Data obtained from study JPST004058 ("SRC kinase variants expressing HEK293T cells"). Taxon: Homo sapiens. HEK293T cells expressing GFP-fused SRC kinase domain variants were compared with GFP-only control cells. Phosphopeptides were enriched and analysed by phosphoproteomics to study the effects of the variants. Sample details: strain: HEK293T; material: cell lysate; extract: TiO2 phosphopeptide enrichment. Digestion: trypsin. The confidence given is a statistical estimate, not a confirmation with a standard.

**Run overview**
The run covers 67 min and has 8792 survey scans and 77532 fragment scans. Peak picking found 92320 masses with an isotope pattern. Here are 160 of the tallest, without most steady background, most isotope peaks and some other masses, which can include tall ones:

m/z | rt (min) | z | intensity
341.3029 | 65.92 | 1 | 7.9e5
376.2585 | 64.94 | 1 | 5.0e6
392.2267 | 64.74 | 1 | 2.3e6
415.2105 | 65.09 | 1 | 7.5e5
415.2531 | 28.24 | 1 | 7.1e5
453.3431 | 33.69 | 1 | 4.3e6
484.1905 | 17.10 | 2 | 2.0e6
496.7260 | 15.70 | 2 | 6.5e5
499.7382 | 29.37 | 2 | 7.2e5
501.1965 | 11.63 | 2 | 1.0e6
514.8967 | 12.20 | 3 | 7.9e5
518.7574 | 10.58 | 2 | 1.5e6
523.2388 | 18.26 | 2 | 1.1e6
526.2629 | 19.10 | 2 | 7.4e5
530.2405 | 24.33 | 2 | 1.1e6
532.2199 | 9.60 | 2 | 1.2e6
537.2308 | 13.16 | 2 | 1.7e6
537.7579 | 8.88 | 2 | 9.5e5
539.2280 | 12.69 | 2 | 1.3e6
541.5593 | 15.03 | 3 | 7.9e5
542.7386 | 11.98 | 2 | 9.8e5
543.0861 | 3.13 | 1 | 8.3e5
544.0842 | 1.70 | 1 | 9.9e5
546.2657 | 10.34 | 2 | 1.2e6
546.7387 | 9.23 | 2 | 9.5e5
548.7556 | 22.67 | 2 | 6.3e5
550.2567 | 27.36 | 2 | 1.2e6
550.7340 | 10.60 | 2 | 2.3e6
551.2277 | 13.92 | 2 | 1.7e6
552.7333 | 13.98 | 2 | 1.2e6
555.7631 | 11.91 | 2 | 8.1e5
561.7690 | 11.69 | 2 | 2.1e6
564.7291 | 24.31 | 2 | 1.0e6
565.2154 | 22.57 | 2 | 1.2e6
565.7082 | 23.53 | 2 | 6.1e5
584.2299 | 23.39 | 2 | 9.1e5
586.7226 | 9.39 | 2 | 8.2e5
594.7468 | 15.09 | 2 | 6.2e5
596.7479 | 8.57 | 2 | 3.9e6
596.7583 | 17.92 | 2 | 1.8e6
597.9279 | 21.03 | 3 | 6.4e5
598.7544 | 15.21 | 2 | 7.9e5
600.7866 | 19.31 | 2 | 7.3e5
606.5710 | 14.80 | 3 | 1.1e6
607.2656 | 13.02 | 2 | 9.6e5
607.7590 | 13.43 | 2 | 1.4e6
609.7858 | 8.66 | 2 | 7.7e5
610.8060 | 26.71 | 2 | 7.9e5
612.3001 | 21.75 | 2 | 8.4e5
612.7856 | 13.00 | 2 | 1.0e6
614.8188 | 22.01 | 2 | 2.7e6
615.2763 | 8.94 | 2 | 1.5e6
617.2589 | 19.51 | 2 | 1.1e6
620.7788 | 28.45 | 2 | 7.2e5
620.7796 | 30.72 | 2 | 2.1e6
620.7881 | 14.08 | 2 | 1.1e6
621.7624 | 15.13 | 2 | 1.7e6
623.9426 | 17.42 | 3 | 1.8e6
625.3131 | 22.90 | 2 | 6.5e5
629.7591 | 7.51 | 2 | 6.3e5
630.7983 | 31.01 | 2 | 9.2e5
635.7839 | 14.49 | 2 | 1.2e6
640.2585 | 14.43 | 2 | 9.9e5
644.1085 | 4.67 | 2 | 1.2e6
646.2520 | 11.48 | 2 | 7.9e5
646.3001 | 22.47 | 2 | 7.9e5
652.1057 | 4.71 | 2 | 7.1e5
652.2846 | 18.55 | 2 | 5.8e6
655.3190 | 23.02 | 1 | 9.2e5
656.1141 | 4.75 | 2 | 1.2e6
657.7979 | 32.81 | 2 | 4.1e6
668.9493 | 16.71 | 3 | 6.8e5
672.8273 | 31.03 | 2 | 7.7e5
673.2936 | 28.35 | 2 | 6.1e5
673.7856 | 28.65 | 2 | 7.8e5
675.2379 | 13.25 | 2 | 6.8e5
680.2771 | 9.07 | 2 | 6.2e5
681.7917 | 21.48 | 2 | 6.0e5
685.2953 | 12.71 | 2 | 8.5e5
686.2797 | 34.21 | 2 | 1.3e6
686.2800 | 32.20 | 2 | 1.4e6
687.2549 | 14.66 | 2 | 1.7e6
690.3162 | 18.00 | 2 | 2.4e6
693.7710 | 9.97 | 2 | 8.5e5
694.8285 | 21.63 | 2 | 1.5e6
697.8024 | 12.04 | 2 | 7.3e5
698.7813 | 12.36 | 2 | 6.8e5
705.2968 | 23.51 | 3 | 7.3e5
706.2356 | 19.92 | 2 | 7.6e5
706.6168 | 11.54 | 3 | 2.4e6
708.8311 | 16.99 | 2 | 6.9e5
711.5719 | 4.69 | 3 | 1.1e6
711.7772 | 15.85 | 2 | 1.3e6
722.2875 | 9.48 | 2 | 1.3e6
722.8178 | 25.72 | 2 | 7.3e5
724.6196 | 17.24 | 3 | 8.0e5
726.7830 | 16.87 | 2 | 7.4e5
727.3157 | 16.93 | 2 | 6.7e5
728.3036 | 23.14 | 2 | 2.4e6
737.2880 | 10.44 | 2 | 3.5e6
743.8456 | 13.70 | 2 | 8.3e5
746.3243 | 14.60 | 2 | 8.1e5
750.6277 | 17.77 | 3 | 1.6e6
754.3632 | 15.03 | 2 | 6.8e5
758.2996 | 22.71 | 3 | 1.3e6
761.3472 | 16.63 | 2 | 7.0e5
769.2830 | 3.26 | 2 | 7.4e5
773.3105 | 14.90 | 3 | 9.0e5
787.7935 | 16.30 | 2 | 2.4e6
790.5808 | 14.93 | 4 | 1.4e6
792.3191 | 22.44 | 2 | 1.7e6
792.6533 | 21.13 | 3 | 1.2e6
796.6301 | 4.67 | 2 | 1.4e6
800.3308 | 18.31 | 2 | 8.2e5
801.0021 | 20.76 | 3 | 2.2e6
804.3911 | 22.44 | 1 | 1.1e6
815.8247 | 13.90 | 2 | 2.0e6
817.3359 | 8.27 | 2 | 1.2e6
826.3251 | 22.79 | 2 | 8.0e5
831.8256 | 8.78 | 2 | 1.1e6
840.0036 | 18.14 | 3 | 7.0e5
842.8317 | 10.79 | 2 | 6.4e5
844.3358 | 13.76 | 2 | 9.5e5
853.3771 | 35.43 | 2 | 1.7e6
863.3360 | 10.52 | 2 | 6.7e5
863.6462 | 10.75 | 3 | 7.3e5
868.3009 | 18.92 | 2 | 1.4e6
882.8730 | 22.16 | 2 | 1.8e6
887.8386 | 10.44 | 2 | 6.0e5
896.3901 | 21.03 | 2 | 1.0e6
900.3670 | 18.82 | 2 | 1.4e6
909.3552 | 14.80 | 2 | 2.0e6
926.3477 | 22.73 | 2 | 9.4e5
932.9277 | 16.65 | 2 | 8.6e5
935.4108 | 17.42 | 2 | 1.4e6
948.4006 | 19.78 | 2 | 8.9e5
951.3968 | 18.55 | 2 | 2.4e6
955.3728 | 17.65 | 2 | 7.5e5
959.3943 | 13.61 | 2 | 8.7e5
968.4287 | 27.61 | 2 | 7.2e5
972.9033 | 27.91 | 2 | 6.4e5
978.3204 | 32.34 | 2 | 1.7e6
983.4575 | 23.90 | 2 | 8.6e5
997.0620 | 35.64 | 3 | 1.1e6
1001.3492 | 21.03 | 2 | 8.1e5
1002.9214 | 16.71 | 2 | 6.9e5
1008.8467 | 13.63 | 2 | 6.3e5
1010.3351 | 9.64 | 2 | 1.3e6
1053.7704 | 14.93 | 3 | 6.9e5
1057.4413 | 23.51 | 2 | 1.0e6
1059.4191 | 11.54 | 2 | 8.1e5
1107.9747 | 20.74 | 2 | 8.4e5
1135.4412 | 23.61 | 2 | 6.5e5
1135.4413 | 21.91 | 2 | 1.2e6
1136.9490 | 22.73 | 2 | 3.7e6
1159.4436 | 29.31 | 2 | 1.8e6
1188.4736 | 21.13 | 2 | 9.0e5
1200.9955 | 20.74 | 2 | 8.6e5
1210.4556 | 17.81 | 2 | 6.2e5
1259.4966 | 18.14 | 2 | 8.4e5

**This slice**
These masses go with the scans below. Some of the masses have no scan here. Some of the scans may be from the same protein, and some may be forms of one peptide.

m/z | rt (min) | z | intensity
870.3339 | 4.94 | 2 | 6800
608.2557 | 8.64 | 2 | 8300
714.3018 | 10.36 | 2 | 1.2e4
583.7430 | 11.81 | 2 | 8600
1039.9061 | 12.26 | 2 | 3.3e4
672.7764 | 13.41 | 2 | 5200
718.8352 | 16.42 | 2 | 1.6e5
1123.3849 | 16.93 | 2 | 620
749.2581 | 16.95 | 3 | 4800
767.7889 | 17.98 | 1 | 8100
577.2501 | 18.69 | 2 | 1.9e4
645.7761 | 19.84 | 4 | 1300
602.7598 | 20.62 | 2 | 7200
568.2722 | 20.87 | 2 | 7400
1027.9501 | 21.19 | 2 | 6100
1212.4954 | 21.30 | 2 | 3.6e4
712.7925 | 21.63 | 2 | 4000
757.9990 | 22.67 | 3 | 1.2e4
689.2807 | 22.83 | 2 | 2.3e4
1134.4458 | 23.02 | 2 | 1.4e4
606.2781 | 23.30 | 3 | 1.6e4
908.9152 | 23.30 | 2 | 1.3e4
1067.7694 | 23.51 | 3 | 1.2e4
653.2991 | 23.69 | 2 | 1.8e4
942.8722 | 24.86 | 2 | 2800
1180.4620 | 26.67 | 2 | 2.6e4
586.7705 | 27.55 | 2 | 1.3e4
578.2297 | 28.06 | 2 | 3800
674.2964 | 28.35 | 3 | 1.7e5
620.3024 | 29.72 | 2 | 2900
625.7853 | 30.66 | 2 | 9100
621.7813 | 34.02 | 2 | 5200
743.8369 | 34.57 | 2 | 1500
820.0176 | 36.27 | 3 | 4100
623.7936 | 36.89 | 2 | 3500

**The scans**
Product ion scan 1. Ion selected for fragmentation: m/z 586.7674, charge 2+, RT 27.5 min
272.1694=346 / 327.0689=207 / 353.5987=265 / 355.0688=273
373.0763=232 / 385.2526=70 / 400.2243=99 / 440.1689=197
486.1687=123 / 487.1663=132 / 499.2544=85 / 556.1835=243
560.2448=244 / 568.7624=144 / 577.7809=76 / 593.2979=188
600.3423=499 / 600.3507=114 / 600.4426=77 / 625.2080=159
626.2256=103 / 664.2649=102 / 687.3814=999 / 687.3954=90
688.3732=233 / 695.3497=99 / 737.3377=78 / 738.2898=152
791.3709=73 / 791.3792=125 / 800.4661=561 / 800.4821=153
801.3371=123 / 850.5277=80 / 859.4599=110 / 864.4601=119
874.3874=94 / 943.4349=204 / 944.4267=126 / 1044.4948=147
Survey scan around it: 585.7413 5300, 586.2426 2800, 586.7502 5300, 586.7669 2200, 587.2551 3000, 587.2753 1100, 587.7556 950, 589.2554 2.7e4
Annotation: 272.1694 (y2); 355.0688 (b2-H2O); 373.0763 (b2); 400.2243 (y3); 486.1687 (b3); 600.3423 (y5); 687.3814 (y6); 800.4661 (y7)
Leading candidate: EY(ph)LSSLQPR, 90%

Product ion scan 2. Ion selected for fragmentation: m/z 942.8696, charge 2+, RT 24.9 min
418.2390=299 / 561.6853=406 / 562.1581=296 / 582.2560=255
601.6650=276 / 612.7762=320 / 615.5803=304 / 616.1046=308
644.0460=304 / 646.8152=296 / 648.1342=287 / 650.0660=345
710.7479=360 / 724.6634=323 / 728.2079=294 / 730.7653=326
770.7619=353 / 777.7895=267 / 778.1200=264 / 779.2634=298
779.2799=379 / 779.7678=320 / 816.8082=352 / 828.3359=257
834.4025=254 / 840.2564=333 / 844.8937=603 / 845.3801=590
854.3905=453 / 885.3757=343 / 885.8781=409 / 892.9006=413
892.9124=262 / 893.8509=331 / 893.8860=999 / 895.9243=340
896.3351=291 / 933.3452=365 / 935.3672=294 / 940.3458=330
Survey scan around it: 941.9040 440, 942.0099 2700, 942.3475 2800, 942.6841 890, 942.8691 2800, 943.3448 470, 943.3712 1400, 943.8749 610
Annotation: 582.2560 (b7-H2O); 828.3359 (y13^2+); 893.8860 (prec-H3PO4^2+); 940.3458 (b9)
Leading candidate: GGDVSPSPY(ph)SS(ph)SSWRR, 10% or GGDVSPSPY(ph)SSSS(ph)WRR, 5% or GGDVSPS(ph)PYSSSS(ph)WRR, 5% or GGDVSPS(ph)PYSSS(ph)SWRR, 5%

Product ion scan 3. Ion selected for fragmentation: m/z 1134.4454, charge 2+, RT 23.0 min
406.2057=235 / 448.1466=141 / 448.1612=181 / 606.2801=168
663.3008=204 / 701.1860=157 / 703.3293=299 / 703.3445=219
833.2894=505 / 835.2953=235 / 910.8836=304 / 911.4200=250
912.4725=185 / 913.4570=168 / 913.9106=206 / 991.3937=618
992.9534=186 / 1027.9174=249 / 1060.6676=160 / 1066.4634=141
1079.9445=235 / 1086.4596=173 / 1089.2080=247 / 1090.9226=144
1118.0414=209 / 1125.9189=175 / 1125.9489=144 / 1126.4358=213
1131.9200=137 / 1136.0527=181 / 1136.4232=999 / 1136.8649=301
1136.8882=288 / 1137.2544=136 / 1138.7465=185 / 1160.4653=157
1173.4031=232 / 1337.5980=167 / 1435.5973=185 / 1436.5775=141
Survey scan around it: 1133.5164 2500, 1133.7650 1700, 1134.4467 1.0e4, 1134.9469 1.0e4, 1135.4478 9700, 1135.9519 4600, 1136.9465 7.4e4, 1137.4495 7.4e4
Annotation: 448.1466 (b4); 833.2894 (b7); 910.8836 (y16^2+); 912.4725 (y8); 1090.9226 (y19^2+); 1125.9189 (prec-NH3^2+); 1337.5980 (y13-H3PO4); 1435.5973 (y13)
Leading candidate: SEAC(cam)PC(cam)QPDSGS(ph)PLPAEEEK, 50% or SEAC(cam)PC(cam)QPDS(ph)GSPLPAEEEK, 10%

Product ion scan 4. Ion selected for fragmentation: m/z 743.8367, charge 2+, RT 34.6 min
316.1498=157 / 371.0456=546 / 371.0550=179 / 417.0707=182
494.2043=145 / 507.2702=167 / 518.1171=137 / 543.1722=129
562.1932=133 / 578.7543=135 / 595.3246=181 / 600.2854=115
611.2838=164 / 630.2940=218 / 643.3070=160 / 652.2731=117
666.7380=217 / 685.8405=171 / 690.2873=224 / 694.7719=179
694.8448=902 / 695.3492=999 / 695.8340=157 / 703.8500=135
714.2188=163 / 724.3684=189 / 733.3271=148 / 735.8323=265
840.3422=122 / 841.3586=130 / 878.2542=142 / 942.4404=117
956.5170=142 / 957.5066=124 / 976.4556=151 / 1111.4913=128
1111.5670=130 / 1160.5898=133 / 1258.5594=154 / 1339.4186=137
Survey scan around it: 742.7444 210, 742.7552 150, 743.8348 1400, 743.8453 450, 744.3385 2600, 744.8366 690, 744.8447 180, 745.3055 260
Annotation: 494.2043 (y4-H2O); 507.2702 (y10-H3PO4^2+); 611.2838 (y5); 694.8448 (prec-H3PO4^2+); 695.3492 (prec-H3PO4^2+ M+1); 724.3684 (y6); 956.5170 (y9-H3PO4); 1111.4913 (y10); 1160.5898 (y11-H3PO4); 1258.5594 (y11)
Leading candidate: PMFGNSEIVS(ph)PTK, 60% or PMFGNSEIVSPT(ph)K, 15%

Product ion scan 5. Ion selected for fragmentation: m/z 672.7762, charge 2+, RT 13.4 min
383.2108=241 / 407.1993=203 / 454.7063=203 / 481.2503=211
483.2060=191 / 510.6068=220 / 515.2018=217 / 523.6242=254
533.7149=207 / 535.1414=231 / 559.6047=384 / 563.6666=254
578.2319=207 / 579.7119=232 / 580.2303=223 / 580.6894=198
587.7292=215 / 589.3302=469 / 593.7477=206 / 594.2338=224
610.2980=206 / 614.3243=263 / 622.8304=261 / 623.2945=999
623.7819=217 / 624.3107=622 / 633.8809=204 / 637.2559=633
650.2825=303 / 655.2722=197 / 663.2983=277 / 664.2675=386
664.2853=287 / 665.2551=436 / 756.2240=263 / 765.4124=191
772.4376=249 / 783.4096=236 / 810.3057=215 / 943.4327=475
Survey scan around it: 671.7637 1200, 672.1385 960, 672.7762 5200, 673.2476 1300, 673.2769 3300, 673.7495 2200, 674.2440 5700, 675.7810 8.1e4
Annotation: 383.2108 (y7-H2O^2+); 589.3302 (y5); 593.7477 (y9^2+); 623.7819 (prec-H3PO4^2+); 637.2559 (y10^2+); 664.2675 (prec-NH3^2+); 756.2240 (b6); 765.4124 (y7-H2O); 783.4096 (y7); 943.4327 (y8)
Leading candidate: ASY(ph)C(cam)GHTEIAR, 98%

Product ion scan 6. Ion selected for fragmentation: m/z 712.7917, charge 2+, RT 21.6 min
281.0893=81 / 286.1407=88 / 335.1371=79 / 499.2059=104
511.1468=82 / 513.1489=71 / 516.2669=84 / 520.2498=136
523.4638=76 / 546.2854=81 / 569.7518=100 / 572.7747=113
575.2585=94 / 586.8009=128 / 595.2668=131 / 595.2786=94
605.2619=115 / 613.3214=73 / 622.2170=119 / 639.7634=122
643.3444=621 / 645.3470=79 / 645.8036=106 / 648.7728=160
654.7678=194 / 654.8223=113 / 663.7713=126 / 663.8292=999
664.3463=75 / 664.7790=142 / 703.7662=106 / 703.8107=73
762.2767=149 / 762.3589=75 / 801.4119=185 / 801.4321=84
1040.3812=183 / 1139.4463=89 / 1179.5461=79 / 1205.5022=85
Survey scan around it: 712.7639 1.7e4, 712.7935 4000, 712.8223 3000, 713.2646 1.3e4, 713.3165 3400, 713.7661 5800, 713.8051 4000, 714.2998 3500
Annotation: 286.1407 (b3); 762.2767 (y5); 1040.3812 (y7); 1139.4463 (y8)
Leading candidate: GEVVDYSEQY(ph)R, 50% or GEVVDYS(ph)EQYR, 20% or GEVVDY(ph)SEQYR, 15%

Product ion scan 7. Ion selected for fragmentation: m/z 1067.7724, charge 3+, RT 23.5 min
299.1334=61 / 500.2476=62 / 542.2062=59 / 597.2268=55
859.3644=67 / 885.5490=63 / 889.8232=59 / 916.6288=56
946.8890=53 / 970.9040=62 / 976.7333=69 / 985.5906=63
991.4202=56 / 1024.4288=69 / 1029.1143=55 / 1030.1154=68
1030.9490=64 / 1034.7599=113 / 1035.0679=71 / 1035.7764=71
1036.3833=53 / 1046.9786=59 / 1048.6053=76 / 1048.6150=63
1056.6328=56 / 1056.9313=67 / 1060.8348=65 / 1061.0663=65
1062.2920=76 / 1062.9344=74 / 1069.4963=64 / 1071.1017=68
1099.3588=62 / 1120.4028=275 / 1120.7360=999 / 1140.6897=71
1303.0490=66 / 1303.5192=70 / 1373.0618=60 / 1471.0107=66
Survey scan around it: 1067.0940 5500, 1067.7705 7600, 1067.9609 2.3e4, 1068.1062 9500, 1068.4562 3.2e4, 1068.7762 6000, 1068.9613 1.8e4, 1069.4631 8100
Annotation: 542.2062 (y4); 597.2268 (b6); 1303.0490 (y22^2+)
Leading candidate: SLAASS(ph)PPPC(cam)SQPSQC(cam)PEEKPQESS(ph)PMK, 30% or S(ph)LAASSPPPC(cam)SQPSQC(cam)PEEKPQESS(ph)PMK, 15% or SLAAS(ph)SPPPC(cam)SQPSQC(cam)PEEKPQESS(ph)PMK, 10%

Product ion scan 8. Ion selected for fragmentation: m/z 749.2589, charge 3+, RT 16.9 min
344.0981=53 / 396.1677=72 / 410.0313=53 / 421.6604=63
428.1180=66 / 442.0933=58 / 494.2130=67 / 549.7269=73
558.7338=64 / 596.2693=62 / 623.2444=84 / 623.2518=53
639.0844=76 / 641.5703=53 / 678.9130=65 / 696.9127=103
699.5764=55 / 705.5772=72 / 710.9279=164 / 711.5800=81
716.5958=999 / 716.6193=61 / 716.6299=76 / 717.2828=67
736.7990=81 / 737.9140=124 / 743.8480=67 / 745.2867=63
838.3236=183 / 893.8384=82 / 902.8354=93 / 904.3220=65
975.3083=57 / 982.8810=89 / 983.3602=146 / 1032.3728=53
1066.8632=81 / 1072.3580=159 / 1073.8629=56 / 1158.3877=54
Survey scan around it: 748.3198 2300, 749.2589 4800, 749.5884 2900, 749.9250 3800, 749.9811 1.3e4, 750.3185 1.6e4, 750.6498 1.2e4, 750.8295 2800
Annotation: 344.0981 (b3-H3PO4); 494.2130 (y8^2+); 549.7269 (y9-H2O^2+); 558.7338 (y9^2+); 623.2518 (y10^2+); 716.5958 (prec-H3PO4^3+); 745.2867 (y12^2+); 838.3236 (y14^2+); 893.8384 (y15-H2O^2+); 902.8354 (y15^2+)
Leading candidate: NS(ph)C(cam)EGEDEEEMEHQEEGK, 90%

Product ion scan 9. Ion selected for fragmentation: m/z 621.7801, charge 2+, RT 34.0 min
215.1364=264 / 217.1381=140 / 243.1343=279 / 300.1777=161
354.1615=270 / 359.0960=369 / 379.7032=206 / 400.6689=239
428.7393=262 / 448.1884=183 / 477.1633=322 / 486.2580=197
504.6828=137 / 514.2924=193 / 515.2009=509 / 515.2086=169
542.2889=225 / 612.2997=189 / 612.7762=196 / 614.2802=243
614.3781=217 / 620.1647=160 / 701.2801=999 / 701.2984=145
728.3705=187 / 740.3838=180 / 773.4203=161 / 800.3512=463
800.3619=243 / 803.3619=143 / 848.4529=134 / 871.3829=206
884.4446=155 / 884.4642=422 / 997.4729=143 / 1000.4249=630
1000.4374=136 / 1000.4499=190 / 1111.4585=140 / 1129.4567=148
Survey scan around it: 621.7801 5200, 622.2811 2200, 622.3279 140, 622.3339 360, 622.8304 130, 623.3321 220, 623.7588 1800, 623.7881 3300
Annotation: 215.1364 (a2); 243.1343 (b2); 354.1615 (b3-H2O); 359.0960 (y2); 515.2009 (y3); 542.2889 (b5); 612.7762 (prec-H2O^2+); 701.2801 (y4); 728.3705 (b6); 800.3512 (y5); 871.3829 (y6); 884.4642 (b7); 1000.4249 (y7); 1111.4585 (y8-H2O); 1129.4567 (y8)
Leading candidate: LEEAVWRPY(ph), 99%

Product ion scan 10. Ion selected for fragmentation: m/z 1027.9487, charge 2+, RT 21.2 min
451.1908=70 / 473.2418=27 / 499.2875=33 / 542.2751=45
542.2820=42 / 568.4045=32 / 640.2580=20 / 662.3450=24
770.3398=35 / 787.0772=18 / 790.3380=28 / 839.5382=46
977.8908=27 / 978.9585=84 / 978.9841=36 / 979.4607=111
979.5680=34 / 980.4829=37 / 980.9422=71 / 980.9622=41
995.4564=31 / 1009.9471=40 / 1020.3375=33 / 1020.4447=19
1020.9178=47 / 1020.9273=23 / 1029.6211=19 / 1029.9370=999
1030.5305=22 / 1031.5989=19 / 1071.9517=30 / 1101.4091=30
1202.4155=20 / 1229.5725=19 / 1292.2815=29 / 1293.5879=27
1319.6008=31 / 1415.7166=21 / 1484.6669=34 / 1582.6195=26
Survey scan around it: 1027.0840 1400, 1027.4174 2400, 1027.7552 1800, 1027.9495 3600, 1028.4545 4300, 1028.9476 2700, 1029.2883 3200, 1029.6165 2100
Annotation: 542.2751 (b5-H3PO4); 640.2580 (b5); 662.3450 (y6); 978.9585 (prec-H3PO4^2+); 979.4607 (prec-H3PO4^2+ M+1); 995.4564 (y9); 1484.6669 (y14-H3PO4); 1582.6195 (y14)
Leading candidate: IAC(cam)KS(ph)PPPESMDTPTSTR, 50% or IAC(cam)KSPPPES(ph)MDTPTSTR, 10%

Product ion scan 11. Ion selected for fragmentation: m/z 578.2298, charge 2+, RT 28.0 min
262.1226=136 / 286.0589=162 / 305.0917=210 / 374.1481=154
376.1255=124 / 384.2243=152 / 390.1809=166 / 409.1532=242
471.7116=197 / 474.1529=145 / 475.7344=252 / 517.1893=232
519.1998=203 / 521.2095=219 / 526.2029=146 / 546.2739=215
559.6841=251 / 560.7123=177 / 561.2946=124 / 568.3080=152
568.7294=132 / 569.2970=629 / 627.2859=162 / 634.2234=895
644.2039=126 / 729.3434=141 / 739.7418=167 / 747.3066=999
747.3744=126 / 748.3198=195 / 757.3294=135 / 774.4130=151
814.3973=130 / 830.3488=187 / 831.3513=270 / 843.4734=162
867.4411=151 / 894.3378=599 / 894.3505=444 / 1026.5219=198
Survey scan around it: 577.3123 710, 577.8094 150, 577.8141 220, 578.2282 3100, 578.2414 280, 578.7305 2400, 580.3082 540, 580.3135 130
Annotation: 262.1226 (b2); 409.1532 (b3); 519.1998 (y3); 521.2095 (y7^2+); 634.2234 (y4); 747.3066 (y5); 830.3488 (y6-CH4SO); 894.3378 (y6)
Leading candidate: NFM(ox)IDTY(ph)R, 99%

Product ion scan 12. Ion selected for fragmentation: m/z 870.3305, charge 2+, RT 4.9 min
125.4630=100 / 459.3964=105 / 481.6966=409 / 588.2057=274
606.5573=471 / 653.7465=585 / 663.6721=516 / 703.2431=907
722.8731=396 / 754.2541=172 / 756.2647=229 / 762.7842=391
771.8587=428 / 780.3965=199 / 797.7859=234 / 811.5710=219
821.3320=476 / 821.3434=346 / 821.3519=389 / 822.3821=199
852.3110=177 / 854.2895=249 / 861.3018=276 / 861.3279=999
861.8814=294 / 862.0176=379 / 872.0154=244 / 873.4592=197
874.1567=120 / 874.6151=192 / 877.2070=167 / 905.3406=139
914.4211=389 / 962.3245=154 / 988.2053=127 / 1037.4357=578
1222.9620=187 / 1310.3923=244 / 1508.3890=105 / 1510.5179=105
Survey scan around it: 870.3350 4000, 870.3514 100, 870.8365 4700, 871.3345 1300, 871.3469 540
Annotation: 588.2057 (b4); 703.2431 (b5); 797.7859 (y12-NH3^2+); 821.3434 (prec-H3PO4^2+); 861.3279 (prec-H2O^2+); 1037.4357 (y8); 1510.5179 (y11)
Leading candidate: KTDY(ph)DTREY(ph)SSSK, 70% or KTDY(ph)DTREYSSS(ph)K, 10%

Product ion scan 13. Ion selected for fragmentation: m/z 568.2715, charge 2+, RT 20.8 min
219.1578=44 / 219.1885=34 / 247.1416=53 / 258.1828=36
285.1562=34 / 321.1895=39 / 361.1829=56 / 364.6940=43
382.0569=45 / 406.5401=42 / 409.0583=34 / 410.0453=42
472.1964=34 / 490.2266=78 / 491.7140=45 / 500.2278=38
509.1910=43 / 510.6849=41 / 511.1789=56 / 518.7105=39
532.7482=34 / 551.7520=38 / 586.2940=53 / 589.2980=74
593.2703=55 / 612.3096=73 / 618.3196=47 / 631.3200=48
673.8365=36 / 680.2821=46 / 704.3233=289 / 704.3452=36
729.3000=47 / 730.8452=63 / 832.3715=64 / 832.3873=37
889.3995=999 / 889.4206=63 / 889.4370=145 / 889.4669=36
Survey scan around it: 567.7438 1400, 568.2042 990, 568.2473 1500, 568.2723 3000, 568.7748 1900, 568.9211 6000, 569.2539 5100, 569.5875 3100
Annotation: 247.1416 (b2); 285.1562 (internal-VGQ); 361.1829 (y3); 490.2266 (y4); 589.2980 (y5); 704.3233 (y6); 832.3873 (b8); 889.3995 (y8)
Leading candidate: FVGQDVEGER, 99%

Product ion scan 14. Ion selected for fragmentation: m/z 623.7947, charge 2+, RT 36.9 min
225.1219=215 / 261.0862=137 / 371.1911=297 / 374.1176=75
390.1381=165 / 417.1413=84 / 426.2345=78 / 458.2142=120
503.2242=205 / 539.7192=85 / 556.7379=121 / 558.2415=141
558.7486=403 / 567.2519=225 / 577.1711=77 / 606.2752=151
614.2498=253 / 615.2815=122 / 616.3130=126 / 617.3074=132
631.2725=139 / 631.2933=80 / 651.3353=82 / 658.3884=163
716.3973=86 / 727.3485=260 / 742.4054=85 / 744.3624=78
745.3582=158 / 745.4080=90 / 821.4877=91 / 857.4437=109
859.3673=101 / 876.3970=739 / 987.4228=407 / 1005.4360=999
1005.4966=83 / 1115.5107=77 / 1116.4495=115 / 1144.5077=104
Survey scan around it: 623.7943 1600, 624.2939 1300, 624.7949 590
Annotation: 225.1219 (b2-NH3); 371.1911 (b3); 390.1381 (y2); 503.2242 (y3); 558.2415 (y8-H2O^2+); 558.7486 (y8-NH3^2+); 567.2519 (y8^2+); 614.2498 (b5-NH3); 615.2815 (prec-NH3^2+); 616.3130 (y4); 631.2725 (b5); 727.3485 (y5-H2O); 744.3624 (b6); 745.3582 (y5); 857.4437 (b7); 859.3673 (y6-NH3); 876.3970 (y6); 987.4228 (y7-H2O); 1005.4360 (y7); 1116.4495 (y8-NH3)
Leading candidate: LQEMEILY(ph)K, 99%

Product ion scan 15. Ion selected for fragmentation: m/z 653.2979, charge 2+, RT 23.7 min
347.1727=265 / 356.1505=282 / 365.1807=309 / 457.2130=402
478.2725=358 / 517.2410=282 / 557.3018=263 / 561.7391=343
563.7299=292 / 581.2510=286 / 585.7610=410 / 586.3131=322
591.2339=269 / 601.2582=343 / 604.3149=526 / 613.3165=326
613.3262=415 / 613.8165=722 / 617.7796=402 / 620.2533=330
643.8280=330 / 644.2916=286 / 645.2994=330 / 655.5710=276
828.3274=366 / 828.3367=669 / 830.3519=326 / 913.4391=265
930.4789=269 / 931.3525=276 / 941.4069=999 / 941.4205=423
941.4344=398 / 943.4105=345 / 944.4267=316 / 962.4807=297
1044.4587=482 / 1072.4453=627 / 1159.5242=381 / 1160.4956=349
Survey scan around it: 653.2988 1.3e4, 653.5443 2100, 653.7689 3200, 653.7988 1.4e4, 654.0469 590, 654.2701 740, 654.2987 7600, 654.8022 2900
Annotation: 347.1727 (y3-H2O); 365.1807 (y3); 478.2725 (y4); 604.3149 (prec-H3PO4^2+); 617.7796 (y9^2+); 644.2916 (prec-H2O^2+); 828.3274 (b6); 941.4069 (b7); 1044.4587 (a8); 1072.4453 (b8)
Leading candidate: ALRDEY(ph)IMSK, 90%

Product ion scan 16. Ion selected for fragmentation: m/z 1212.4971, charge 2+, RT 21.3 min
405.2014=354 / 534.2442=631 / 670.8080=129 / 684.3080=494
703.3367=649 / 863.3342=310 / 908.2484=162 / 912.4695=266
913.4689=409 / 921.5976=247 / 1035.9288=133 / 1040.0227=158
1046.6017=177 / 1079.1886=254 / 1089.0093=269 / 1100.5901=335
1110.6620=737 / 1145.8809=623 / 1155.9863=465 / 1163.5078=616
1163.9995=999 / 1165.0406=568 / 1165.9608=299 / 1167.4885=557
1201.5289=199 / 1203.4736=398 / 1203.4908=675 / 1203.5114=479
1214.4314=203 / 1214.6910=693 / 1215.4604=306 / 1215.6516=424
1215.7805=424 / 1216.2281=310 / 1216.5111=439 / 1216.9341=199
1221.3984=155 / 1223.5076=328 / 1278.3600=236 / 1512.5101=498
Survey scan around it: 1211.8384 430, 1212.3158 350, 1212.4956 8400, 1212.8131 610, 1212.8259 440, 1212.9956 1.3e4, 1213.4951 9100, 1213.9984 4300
Annotation: 405.2014 (y3); 534.2442 (y4); 684.3080 (y6-H2O); 912.4695 (y8); 1163.5078 (prec-H3PO4^2+); 1163.9995 (prec-H3PO4^2+ M+1); 1203.4908 (prec-H2O^2+); 1223.5076 (y11); 1512.5101 (b13)
Leading candidate: RSEAC(cam)PC(cam)QPDSGS(ph)PLPAEEEK, 30% or RSEAC(cam)PC(cam)QPDS(ph)GSPLPAEEEK, 25%

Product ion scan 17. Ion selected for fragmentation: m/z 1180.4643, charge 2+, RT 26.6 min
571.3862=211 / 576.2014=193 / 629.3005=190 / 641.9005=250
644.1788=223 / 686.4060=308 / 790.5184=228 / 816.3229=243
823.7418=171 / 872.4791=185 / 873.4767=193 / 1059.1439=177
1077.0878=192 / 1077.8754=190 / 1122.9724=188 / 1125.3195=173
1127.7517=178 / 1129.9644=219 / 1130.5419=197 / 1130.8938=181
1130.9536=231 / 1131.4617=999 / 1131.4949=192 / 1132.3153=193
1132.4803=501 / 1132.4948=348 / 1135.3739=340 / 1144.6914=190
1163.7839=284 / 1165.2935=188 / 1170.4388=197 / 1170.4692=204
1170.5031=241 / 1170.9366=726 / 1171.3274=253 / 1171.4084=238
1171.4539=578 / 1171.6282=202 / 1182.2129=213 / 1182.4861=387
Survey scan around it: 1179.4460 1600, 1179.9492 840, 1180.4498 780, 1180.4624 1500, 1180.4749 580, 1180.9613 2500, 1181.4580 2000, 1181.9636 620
Annotation: 571.3862 (y5); 686.4060 (y6); 872.4791 (y8); 873.4767 (y8 M+1); 1131.4617 (prec-H3PO4^2+); 1171.4539 (prec-H2O^2+)
Leading candidate: S(ph)KDEEEDEESDDADDTPILK, 45% or SKDEEEDEES(ph)DDADDTPILK, 10%

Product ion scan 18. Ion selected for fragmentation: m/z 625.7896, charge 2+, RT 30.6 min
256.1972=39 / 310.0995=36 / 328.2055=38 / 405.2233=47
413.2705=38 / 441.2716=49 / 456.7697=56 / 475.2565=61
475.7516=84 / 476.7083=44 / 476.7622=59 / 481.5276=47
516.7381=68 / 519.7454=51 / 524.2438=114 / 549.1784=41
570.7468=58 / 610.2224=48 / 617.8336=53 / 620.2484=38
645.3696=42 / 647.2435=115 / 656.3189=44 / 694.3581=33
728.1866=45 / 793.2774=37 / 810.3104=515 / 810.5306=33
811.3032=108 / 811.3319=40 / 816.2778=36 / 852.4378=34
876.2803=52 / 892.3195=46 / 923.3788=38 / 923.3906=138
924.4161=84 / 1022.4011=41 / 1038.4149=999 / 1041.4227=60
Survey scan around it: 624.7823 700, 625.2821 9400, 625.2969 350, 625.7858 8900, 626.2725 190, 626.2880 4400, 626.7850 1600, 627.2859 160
Annotation: 441.2716 (b4); 647.2435 (y4); 793.2774 (y5-NH3); 810.3104 (y5); 923.3906 (y6); 1038.4149 (y7)
Leading candidate: LVDLYY(ph)QEK, 98%

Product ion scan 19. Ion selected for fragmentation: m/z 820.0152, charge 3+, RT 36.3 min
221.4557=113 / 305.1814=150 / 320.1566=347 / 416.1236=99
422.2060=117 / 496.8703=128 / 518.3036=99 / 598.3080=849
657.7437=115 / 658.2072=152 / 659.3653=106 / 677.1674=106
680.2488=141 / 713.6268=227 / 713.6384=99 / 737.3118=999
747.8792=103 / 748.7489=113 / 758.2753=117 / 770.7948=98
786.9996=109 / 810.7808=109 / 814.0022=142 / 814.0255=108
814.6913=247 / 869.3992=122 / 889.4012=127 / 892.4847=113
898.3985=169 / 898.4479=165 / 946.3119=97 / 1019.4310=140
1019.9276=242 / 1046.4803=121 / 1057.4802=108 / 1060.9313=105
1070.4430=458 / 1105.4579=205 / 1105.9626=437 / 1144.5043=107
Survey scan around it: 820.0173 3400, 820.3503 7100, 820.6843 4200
Annotation: 305.1814 (y3); 320.1566 (b3); 416.1236 (internal-ATY(ph)); 598.3080 (y11^2+); 737.3118 (y19^3+); 747.8792 (y14^2+); 814.0022 (prec-H2O^3+); 869.3992 (y15^2+); 889.4012 (y16-NH3^2+); 898.4479 (y8); 1019.4310 (y17^2+); 1019.9276 (y17^2+ M+1); 1060.9313 (y18-H2O^2+); 1105.4579 (y19^2+); 1105.9626 (y19^2+ M+1)
Leading candidate: TFATY(ph)GY(ph)ALDPSLDNHQVSAK, 85%

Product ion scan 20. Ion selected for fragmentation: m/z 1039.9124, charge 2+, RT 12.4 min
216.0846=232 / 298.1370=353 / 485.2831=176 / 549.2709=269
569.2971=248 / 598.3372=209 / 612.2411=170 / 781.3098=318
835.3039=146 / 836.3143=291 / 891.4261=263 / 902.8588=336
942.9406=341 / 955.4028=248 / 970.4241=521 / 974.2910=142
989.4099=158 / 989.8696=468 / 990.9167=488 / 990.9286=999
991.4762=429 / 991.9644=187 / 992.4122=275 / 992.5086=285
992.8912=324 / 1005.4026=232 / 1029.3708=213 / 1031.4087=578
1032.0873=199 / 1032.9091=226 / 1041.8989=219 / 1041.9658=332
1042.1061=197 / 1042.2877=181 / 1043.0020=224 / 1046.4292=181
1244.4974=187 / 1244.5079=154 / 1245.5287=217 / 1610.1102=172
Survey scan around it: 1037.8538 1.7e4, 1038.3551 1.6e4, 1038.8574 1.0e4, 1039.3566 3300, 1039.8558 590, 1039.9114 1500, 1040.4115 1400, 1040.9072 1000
Annotation: 485.2831 (internal-QIRS); 835.3039 (y7); 891.4261 (b7-H3PO4); 989.4099 (b7); 990.9286 (prec-H3PO4^2+); 1031.4087 (prec-NH3^2+); 1244.5079 (b10)
Leading candidate: S(ph)QIRSRT(ph)PSASNDDQQE, 20% or SQIRS(ph)RT(ph)PSASNDDQQE, 15% or S(ph)QIRS(ph)RTPSASNDDQQE, 10%

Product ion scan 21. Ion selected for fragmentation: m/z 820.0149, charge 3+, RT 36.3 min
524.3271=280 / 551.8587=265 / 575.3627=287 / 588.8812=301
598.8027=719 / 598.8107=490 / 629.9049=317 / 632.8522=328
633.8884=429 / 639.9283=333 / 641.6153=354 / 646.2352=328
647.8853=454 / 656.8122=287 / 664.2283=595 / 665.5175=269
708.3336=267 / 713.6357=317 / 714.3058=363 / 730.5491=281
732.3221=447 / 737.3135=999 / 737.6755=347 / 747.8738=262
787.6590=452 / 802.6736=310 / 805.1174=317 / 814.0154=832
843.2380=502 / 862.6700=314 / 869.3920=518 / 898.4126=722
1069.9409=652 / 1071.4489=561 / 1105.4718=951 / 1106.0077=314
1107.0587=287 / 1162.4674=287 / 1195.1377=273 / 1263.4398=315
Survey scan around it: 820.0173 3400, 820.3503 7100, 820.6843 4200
Same precursor as scan 19 and at about the same time. The peaks in common include that scan's y14^2+, y15^2+, y19^2+ and y19^3+.
Annotation: 646.2352 (b5-H2O); 664.2283 (b5); 737.3135 (y19^3+); 747.8738 (y14^2+); 814.0154 (prec-H2O^3+); 869.3920 (y15^2+); 1069.9409 (y18^2+); 1105.4718 (y19^2+); 1263.4398 (b10)
Leading candidate: TFATY(ph)GY(ph)ALDPSLDNHQVSAK, 85%

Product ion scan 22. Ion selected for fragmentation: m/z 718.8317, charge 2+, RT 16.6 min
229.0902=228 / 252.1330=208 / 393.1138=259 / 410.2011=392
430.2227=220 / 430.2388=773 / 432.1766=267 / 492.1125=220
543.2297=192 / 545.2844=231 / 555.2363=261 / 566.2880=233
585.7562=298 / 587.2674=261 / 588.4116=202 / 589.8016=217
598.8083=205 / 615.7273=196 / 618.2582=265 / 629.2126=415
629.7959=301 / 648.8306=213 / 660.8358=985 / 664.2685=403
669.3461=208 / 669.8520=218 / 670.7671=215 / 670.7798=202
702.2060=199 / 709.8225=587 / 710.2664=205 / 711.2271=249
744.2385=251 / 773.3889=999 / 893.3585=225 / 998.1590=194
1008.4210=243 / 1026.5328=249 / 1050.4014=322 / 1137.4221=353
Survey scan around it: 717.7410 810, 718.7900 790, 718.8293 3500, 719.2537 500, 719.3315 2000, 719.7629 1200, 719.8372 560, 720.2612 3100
Annotation: 393.1138 (b4-H2O); 410.2011 (b5-H3PO4); 430.2388 (y4); 566.2880 (b7-H3PO4); 598.8083 (y13-H3PO4^2+); 664.2685 (b7); 669.8520 (prec-H3PO4^2+); 709.8225 (prec-H2O^2+); 773.3889 (y8); 1026.5328 (y11)
Leading candidate: AATS(ph)PGVGQSAPGTR, 80% or AAT(ph)SPGVGQSAPGTR, 10%

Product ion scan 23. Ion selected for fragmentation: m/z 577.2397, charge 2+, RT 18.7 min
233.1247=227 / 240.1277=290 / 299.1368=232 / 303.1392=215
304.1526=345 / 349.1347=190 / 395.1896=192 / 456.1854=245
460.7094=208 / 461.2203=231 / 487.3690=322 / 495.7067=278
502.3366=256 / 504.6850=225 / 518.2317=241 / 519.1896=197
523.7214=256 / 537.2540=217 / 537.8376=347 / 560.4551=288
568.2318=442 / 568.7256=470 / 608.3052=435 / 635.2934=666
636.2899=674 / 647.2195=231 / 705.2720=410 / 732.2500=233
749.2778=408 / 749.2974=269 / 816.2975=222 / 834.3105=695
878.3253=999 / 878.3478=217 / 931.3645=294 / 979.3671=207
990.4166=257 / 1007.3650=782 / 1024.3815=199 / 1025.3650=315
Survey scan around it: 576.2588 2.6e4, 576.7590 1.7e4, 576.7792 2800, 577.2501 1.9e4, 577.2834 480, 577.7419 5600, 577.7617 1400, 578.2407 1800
Annotation: 303.1392 (b2-NH3); 495.7067 (y6^2+); 519.1896 (y3); 568.2318 (prec-H2O^2+); 568.7256 (prec-NH3^2+); 635.2934 (b4); 705.2720 (y4); 816.2975 (y5-H2O); 834.3105 (y5); 878.3253 (b5); 990.4166 (y6); 1007.3650 (b6)
Leading candidate: YREWY(ph)EK, 99%

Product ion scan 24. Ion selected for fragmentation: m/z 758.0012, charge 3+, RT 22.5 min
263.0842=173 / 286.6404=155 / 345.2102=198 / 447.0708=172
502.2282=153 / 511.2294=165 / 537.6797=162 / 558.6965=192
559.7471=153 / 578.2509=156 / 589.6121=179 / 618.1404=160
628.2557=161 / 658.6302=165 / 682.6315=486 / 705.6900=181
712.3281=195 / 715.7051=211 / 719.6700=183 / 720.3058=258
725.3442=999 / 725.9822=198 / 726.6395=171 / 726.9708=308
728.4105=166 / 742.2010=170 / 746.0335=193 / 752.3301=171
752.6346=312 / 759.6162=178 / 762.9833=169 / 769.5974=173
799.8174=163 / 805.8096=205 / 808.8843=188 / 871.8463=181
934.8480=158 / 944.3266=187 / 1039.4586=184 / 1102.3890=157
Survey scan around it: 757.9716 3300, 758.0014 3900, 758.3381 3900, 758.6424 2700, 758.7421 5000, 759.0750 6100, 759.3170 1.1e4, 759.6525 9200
Annotation: 345.2102 (y3); 559.7471 (b10^2+); 725.3442 (prec-H3PO4^3+); 752.3301 (prec-NH3^3+)
Leading candidate: VEHGSGLTRT(ph)PSSEEIS(ph)PTK, 10% or VEHGS(ph)GLTRTPSSEEIS(ph)PTK, 10% or VEHGSGLTRTPSS(ph)EEIS(ph)PTK, 5% or VEHGSGLTRTPS(ph)SEEIS(ph)PTK, 5%

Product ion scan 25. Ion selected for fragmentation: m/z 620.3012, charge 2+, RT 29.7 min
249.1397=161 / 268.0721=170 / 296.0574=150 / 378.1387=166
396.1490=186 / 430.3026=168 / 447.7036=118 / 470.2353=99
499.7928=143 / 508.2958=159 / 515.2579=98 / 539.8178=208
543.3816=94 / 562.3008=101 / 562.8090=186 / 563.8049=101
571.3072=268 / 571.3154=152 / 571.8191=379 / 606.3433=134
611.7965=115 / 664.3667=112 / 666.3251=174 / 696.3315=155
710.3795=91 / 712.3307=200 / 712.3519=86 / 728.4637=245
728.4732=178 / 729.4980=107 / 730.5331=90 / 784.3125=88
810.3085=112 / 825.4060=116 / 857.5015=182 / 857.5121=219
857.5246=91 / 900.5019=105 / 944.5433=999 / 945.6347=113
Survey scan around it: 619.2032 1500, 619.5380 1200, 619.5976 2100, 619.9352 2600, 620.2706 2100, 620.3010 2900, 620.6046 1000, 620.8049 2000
Annotation: 268.0721 (a3); 430.3026 (y4); 508.2958 (y10^2+); 543.3816 (y5); 571.3154 (prec-H3PO4^2+); 611.7965 (prec-NH3^2+); 712.3307 (b8-H3PO4); 728.4637 (y7); 810.3085 (b8); 825.4060 (b9-H3PO4); 857.5121 (y8); 944.5433 (y9)
Leading candidate: S(ph)GASEANLIVAK, 98%

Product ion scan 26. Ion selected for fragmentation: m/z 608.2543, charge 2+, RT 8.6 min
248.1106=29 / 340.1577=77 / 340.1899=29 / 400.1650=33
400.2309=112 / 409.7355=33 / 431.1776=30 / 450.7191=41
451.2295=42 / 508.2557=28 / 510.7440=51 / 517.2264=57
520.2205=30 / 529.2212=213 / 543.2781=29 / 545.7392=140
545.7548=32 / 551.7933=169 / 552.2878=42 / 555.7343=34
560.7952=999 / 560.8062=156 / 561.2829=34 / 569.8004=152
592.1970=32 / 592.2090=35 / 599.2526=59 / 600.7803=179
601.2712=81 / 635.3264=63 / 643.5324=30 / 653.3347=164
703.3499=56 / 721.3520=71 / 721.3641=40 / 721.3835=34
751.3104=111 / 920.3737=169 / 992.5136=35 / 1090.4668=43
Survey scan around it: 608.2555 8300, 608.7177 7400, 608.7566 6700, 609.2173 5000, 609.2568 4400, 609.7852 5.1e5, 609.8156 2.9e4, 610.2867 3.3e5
Annotation: 520.2205 (y9-H2O^2+); 529.2212 (y9^2+); 555.7343 (y10-H2O^2+); 592.1970 (y4); 599.2526 (prec-H2O^2+); 920.3737 (y8)
Leading candidate: SAHGATVY(ph)SDK, 80% or SAHGATVYS(ph)DK, 10%

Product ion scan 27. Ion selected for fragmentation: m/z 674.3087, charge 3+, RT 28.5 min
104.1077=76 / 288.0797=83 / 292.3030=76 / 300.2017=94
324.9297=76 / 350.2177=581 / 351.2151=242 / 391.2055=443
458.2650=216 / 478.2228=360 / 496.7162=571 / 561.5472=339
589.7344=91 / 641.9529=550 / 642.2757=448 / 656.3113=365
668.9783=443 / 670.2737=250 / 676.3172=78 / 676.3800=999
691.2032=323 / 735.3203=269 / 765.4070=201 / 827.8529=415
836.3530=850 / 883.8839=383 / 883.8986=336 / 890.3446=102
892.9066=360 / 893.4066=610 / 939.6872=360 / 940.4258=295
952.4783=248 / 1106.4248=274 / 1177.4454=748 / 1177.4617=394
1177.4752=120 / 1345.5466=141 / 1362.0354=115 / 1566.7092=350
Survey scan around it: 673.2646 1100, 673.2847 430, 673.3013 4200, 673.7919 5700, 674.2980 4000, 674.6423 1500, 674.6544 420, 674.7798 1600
Annotation: 350.2177 (b3); 458.2650 (b9^2+); 676.3800 (b6); 827.8529 (y14-NH3^2+); 836.3530 (y14^2+); 883.8986 (y15-H2O^2+); 890.3446 (y6); 892.9066 (y15^2+); 893.4066 (y15^2+ M+1); 1106.4248 (y8); 1177.4617 (y9); 1345.5466 (y11)
Leading candidate: VHLPTQPAADTY(ph)SEFHK, 90%

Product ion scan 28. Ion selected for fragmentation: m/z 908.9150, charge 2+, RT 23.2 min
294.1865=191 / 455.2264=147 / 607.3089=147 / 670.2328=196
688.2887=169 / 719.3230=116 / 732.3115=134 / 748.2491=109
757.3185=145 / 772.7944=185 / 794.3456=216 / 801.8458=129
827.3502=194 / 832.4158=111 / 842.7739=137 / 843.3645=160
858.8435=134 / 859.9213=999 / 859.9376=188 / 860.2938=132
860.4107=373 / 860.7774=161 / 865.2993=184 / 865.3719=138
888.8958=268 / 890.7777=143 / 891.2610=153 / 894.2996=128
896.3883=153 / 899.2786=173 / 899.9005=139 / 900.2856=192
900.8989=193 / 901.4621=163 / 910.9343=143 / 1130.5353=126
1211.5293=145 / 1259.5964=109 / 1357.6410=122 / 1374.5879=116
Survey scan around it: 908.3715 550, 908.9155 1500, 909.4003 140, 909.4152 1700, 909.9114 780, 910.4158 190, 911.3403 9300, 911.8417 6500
Annotation: 294.1865 (y2); 607.3089 (y5); 801.8458 (y13^2+); 827.3502 (b14-NH3^2+); 832.4158 (y7); 843.3645 (y14-H2O^2+); 859.9213 (prec-H3PO4^2+); 899.9005 (prec-H2O^2+); 1374.5879 (y11)
Leading candidate: ITEVSC(cam)KS(ph)PQPESFK, 90%

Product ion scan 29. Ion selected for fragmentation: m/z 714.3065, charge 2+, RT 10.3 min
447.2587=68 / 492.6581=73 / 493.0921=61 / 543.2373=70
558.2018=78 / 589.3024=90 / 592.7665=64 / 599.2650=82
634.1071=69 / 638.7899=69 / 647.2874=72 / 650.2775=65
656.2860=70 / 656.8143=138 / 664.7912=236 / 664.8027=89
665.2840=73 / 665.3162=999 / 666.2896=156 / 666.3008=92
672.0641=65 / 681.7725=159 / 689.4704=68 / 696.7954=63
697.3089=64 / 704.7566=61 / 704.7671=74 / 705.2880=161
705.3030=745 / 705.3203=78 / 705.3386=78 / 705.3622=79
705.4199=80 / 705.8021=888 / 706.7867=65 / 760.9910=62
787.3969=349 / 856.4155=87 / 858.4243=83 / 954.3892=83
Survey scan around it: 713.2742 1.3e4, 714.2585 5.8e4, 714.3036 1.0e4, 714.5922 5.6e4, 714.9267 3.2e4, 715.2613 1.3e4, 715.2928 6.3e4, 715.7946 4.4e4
Annotation: 543.2373 (b5-H3PO4); 589.3024 (y5); 599.2650 (y10^2+); 665.3162 (prec-H3PO4^2+); 705.3030 (prec-H2O^2+); 705.8021 (prec-NH3^2+); 787.3969 (y7); 856.4155 (y8-H3PO4); 954.3892 (y8)
Leading candidate: ETDKS(ph)PTSTEPR, 90%

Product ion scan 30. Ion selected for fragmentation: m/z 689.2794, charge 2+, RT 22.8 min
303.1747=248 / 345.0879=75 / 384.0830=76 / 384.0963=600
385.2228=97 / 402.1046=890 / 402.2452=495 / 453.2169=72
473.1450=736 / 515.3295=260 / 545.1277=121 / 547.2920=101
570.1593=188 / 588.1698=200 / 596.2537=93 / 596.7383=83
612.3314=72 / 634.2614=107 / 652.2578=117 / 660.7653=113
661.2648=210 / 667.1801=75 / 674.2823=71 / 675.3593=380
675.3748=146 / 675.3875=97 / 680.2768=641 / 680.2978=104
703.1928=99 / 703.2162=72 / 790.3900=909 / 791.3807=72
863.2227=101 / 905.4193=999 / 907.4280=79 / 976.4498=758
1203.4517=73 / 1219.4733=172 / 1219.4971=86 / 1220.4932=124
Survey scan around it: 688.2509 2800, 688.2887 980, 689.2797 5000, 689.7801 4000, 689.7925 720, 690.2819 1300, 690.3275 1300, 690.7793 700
Annotation: 303.1747 (y2); 384.0963 (b3-H2O); 385.2228 (y3-NH3); 402.1046 (b3); 402.2452 (y3); 453.2169 (y7^2+); 473.1450 (b4); 515.3295 (y4); 545.1277 (internal-Y(ph)ADD); 570.1593 (b5-H2O); 588.1698 (b5); 652.2578 (y10-NH3^2+); 660.7653 (y10^2+); 675.3593 (y5); 680.2768 (prec-H2O^2+); 703.1928 (b6); 790.3900 (y6); 863.2227 (b7); 905.4193 (y7); 976.4498 (y8); 1203.4517 (b10); 1219.4733 (y9)
Leading candidate: GTY(ph)ADDC(cam)LVQR, 99%

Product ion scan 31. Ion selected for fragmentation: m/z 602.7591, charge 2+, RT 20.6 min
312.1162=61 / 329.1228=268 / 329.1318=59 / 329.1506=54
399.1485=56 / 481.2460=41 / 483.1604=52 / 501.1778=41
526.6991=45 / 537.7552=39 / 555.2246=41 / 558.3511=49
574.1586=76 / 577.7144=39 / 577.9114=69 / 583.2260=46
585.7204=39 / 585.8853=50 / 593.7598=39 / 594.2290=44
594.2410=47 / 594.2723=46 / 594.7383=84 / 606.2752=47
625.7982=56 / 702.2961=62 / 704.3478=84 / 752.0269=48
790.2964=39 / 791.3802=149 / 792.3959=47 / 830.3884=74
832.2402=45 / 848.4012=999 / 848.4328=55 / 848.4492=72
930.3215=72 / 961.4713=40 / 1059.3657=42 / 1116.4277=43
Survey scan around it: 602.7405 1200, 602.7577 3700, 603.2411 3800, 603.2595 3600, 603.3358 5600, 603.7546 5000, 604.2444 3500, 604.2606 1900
Annotation: 329.1228 (a2); 481.2460 (y9^2+); 483.1604 (b4-H2O); 501.1778 (b4); 593.7598 (prec-H2O^2+); 704.3478 (y6); 791.3802 (y7); 830.3884 (y8-H2O); 848.4012 (y8)
Leading candidate: Y(ph)IGSVEEAEK, 90%

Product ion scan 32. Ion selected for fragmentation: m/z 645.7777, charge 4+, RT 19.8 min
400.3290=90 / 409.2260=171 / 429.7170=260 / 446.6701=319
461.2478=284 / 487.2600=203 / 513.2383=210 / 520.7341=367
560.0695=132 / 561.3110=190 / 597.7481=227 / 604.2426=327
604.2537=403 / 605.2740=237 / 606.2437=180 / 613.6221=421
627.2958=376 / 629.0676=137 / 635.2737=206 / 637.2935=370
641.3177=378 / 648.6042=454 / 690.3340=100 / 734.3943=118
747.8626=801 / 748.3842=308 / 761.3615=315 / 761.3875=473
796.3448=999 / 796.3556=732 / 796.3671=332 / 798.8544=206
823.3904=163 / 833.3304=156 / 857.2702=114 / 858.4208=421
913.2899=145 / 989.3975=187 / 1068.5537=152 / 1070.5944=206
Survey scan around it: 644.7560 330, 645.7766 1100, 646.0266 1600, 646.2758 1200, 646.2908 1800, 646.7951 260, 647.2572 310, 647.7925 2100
Annotation: 429.7170 (y7^2+); 604.2537 (b5); 641.3177 (y12-H3PO4^2+); 690.3340 (y5); 761.3875 (y6); 796.3556 (y14^2+); 858.4208 (y7); 989.3975 (b8); 1068.5537 (y9)
Leading candidate: RSEAC(cam)PC(cam)QPDSGS(ph)PLPAEEEKR, 75% or RSEAC(cam)PC(cam)QPDS(ph)GSPLPAEEEKR, 15%

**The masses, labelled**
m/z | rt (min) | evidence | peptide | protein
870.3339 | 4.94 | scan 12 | KTDY(ph)DTREY(ph)SSSK (uncertain) | RBBP6, if the peptide is right
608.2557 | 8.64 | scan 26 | SAHGATVY(ph)SDK (site uncertain) | LZTR1
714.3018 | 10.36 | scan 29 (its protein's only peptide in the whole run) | ETDKS(ph)PTSTEPR | CCSAP (rests on one peptide)
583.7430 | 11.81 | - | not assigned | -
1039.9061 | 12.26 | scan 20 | S(ph)QIRSRT(ph)PSASNDDQQE (only a guess) | SGTA, if the peptide is right
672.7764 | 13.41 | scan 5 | ASY(ph)C(cam)GHTEIAR | ANKRD39
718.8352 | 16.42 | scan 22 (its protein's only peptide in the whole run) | AATS(ph)PGVGQSAPGTR (site uncertain) | JADE1 (rests on one peptide)
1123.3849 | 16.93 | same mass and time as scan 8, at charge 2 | NS(ph)C(cam)EGEDEEEMEHQEEGK | USP4
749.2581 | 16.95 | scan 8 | NS(ph)C(cam)EGEDEEEMEHQEEGK | USP4
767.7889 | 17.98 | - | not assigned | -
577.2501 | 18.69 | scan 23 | YREWY(ph)EK | RBBP6
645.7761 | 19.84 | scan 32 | RSEAC(cam)PC(cam)QPDSGS(ph)PLPAEEEKR (site uncertain) | SCRIB
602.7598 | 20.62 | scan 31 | Y(ph)IGSVEEAEK | CDC40
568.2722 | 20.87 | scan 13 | FVGQDVEGER | CTPS1
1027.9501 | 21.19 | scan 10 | IAC(cam)KS(ph)PPPESMDTPTSTR (uncertain) | MKI67, if the peptide is right
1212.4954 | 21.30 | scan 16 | RSEAC(cam)PC(cam)QPDSGS(ph)PLPAEEEK (only a guess) | SCRIB, if the peptide is right
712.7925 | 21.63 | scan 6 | GEVVDYSEQY(ph)R (site uncertain) | KAT6A
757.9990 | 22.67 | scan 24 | VEHGSGLTRT(ph)PSSEEIS(ph)PTK (only a guess) | RALBP1, if the peptide is right
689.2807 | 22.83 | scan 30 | GTY(ph)ADDC(cam)LVQR | FCF1
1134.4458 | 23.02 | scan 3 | SEAC(cam)PC(cam)QPDSGS(ph)PLPAEEEK (uncertain) | SCRIB, if the peptide is right
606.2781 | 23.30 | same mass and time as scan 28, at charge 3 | ITEVSC(cam)KS(ph)PQPESFK | MKI67
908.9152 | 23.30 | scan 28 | ITEVSC(cam)KS(ph)PQPESFK | MKI67
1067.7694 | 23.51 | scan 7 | SLAASS(ph)PPPC(cam)SQPSQC(cam)PEEKPQESS(ph)PMK (only a guess) | TSEN54, if the peptide is right
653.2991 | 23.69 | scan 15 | ALRDEY(ph)IMSK | CHEK2
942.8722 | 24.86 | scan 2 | GGDVSPSPY(ph)SS(ph)SSWRR (only a guess) | CDK13, if the peptide is right
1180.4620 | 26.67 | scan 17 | S(ph)KDEEEDEESDDADDTPILK (only a guess) | KAT6A, if the peptide is right
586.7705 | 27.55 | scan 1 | EY(ph)LSSLQPR | THOC5
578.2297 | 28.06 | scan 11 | NFM(ox)IDTY(ph)R | SMARCC1 (or a close relative)
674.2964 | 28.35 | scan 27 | VHLPTQPAADTY(ph)SEFHK | BCOR
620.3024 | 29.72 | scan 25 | S(ph)GASEANLIVAK | MKI67
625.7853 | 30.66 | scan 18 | LVDLYY(ph)QEK | SKIC3
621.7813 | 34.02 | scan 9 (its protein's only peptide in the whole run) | LEEAVWRPY(ph) | RUNX1 (rests on one peptide)
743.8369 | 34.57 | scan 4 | PMFGNSEIVS(ph)PTK (uncertain) | TSHZ3, if the peptide is right
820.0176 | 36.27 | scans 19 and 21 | TFATY(ph)GY(ph)ALDPSLDNHQVSAK | CDC40
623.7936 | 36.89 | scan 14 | LQEMEILY(ph)K | KIF1B

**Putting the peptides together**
- Scans 19, 21 and 31: 2 peptides of Pre-mRNA-processing factor 17 (CDC40, O60508). These scans cover residues 131-161 of its 579 residues.
- Scans 25 and 28: 2 peptides of Proliferation marker protein Ki-67 (MKI67, P46013). These scans cover residues 648-659 and 2459-2473 of its 3256 residues. Scan 10 may belong here too.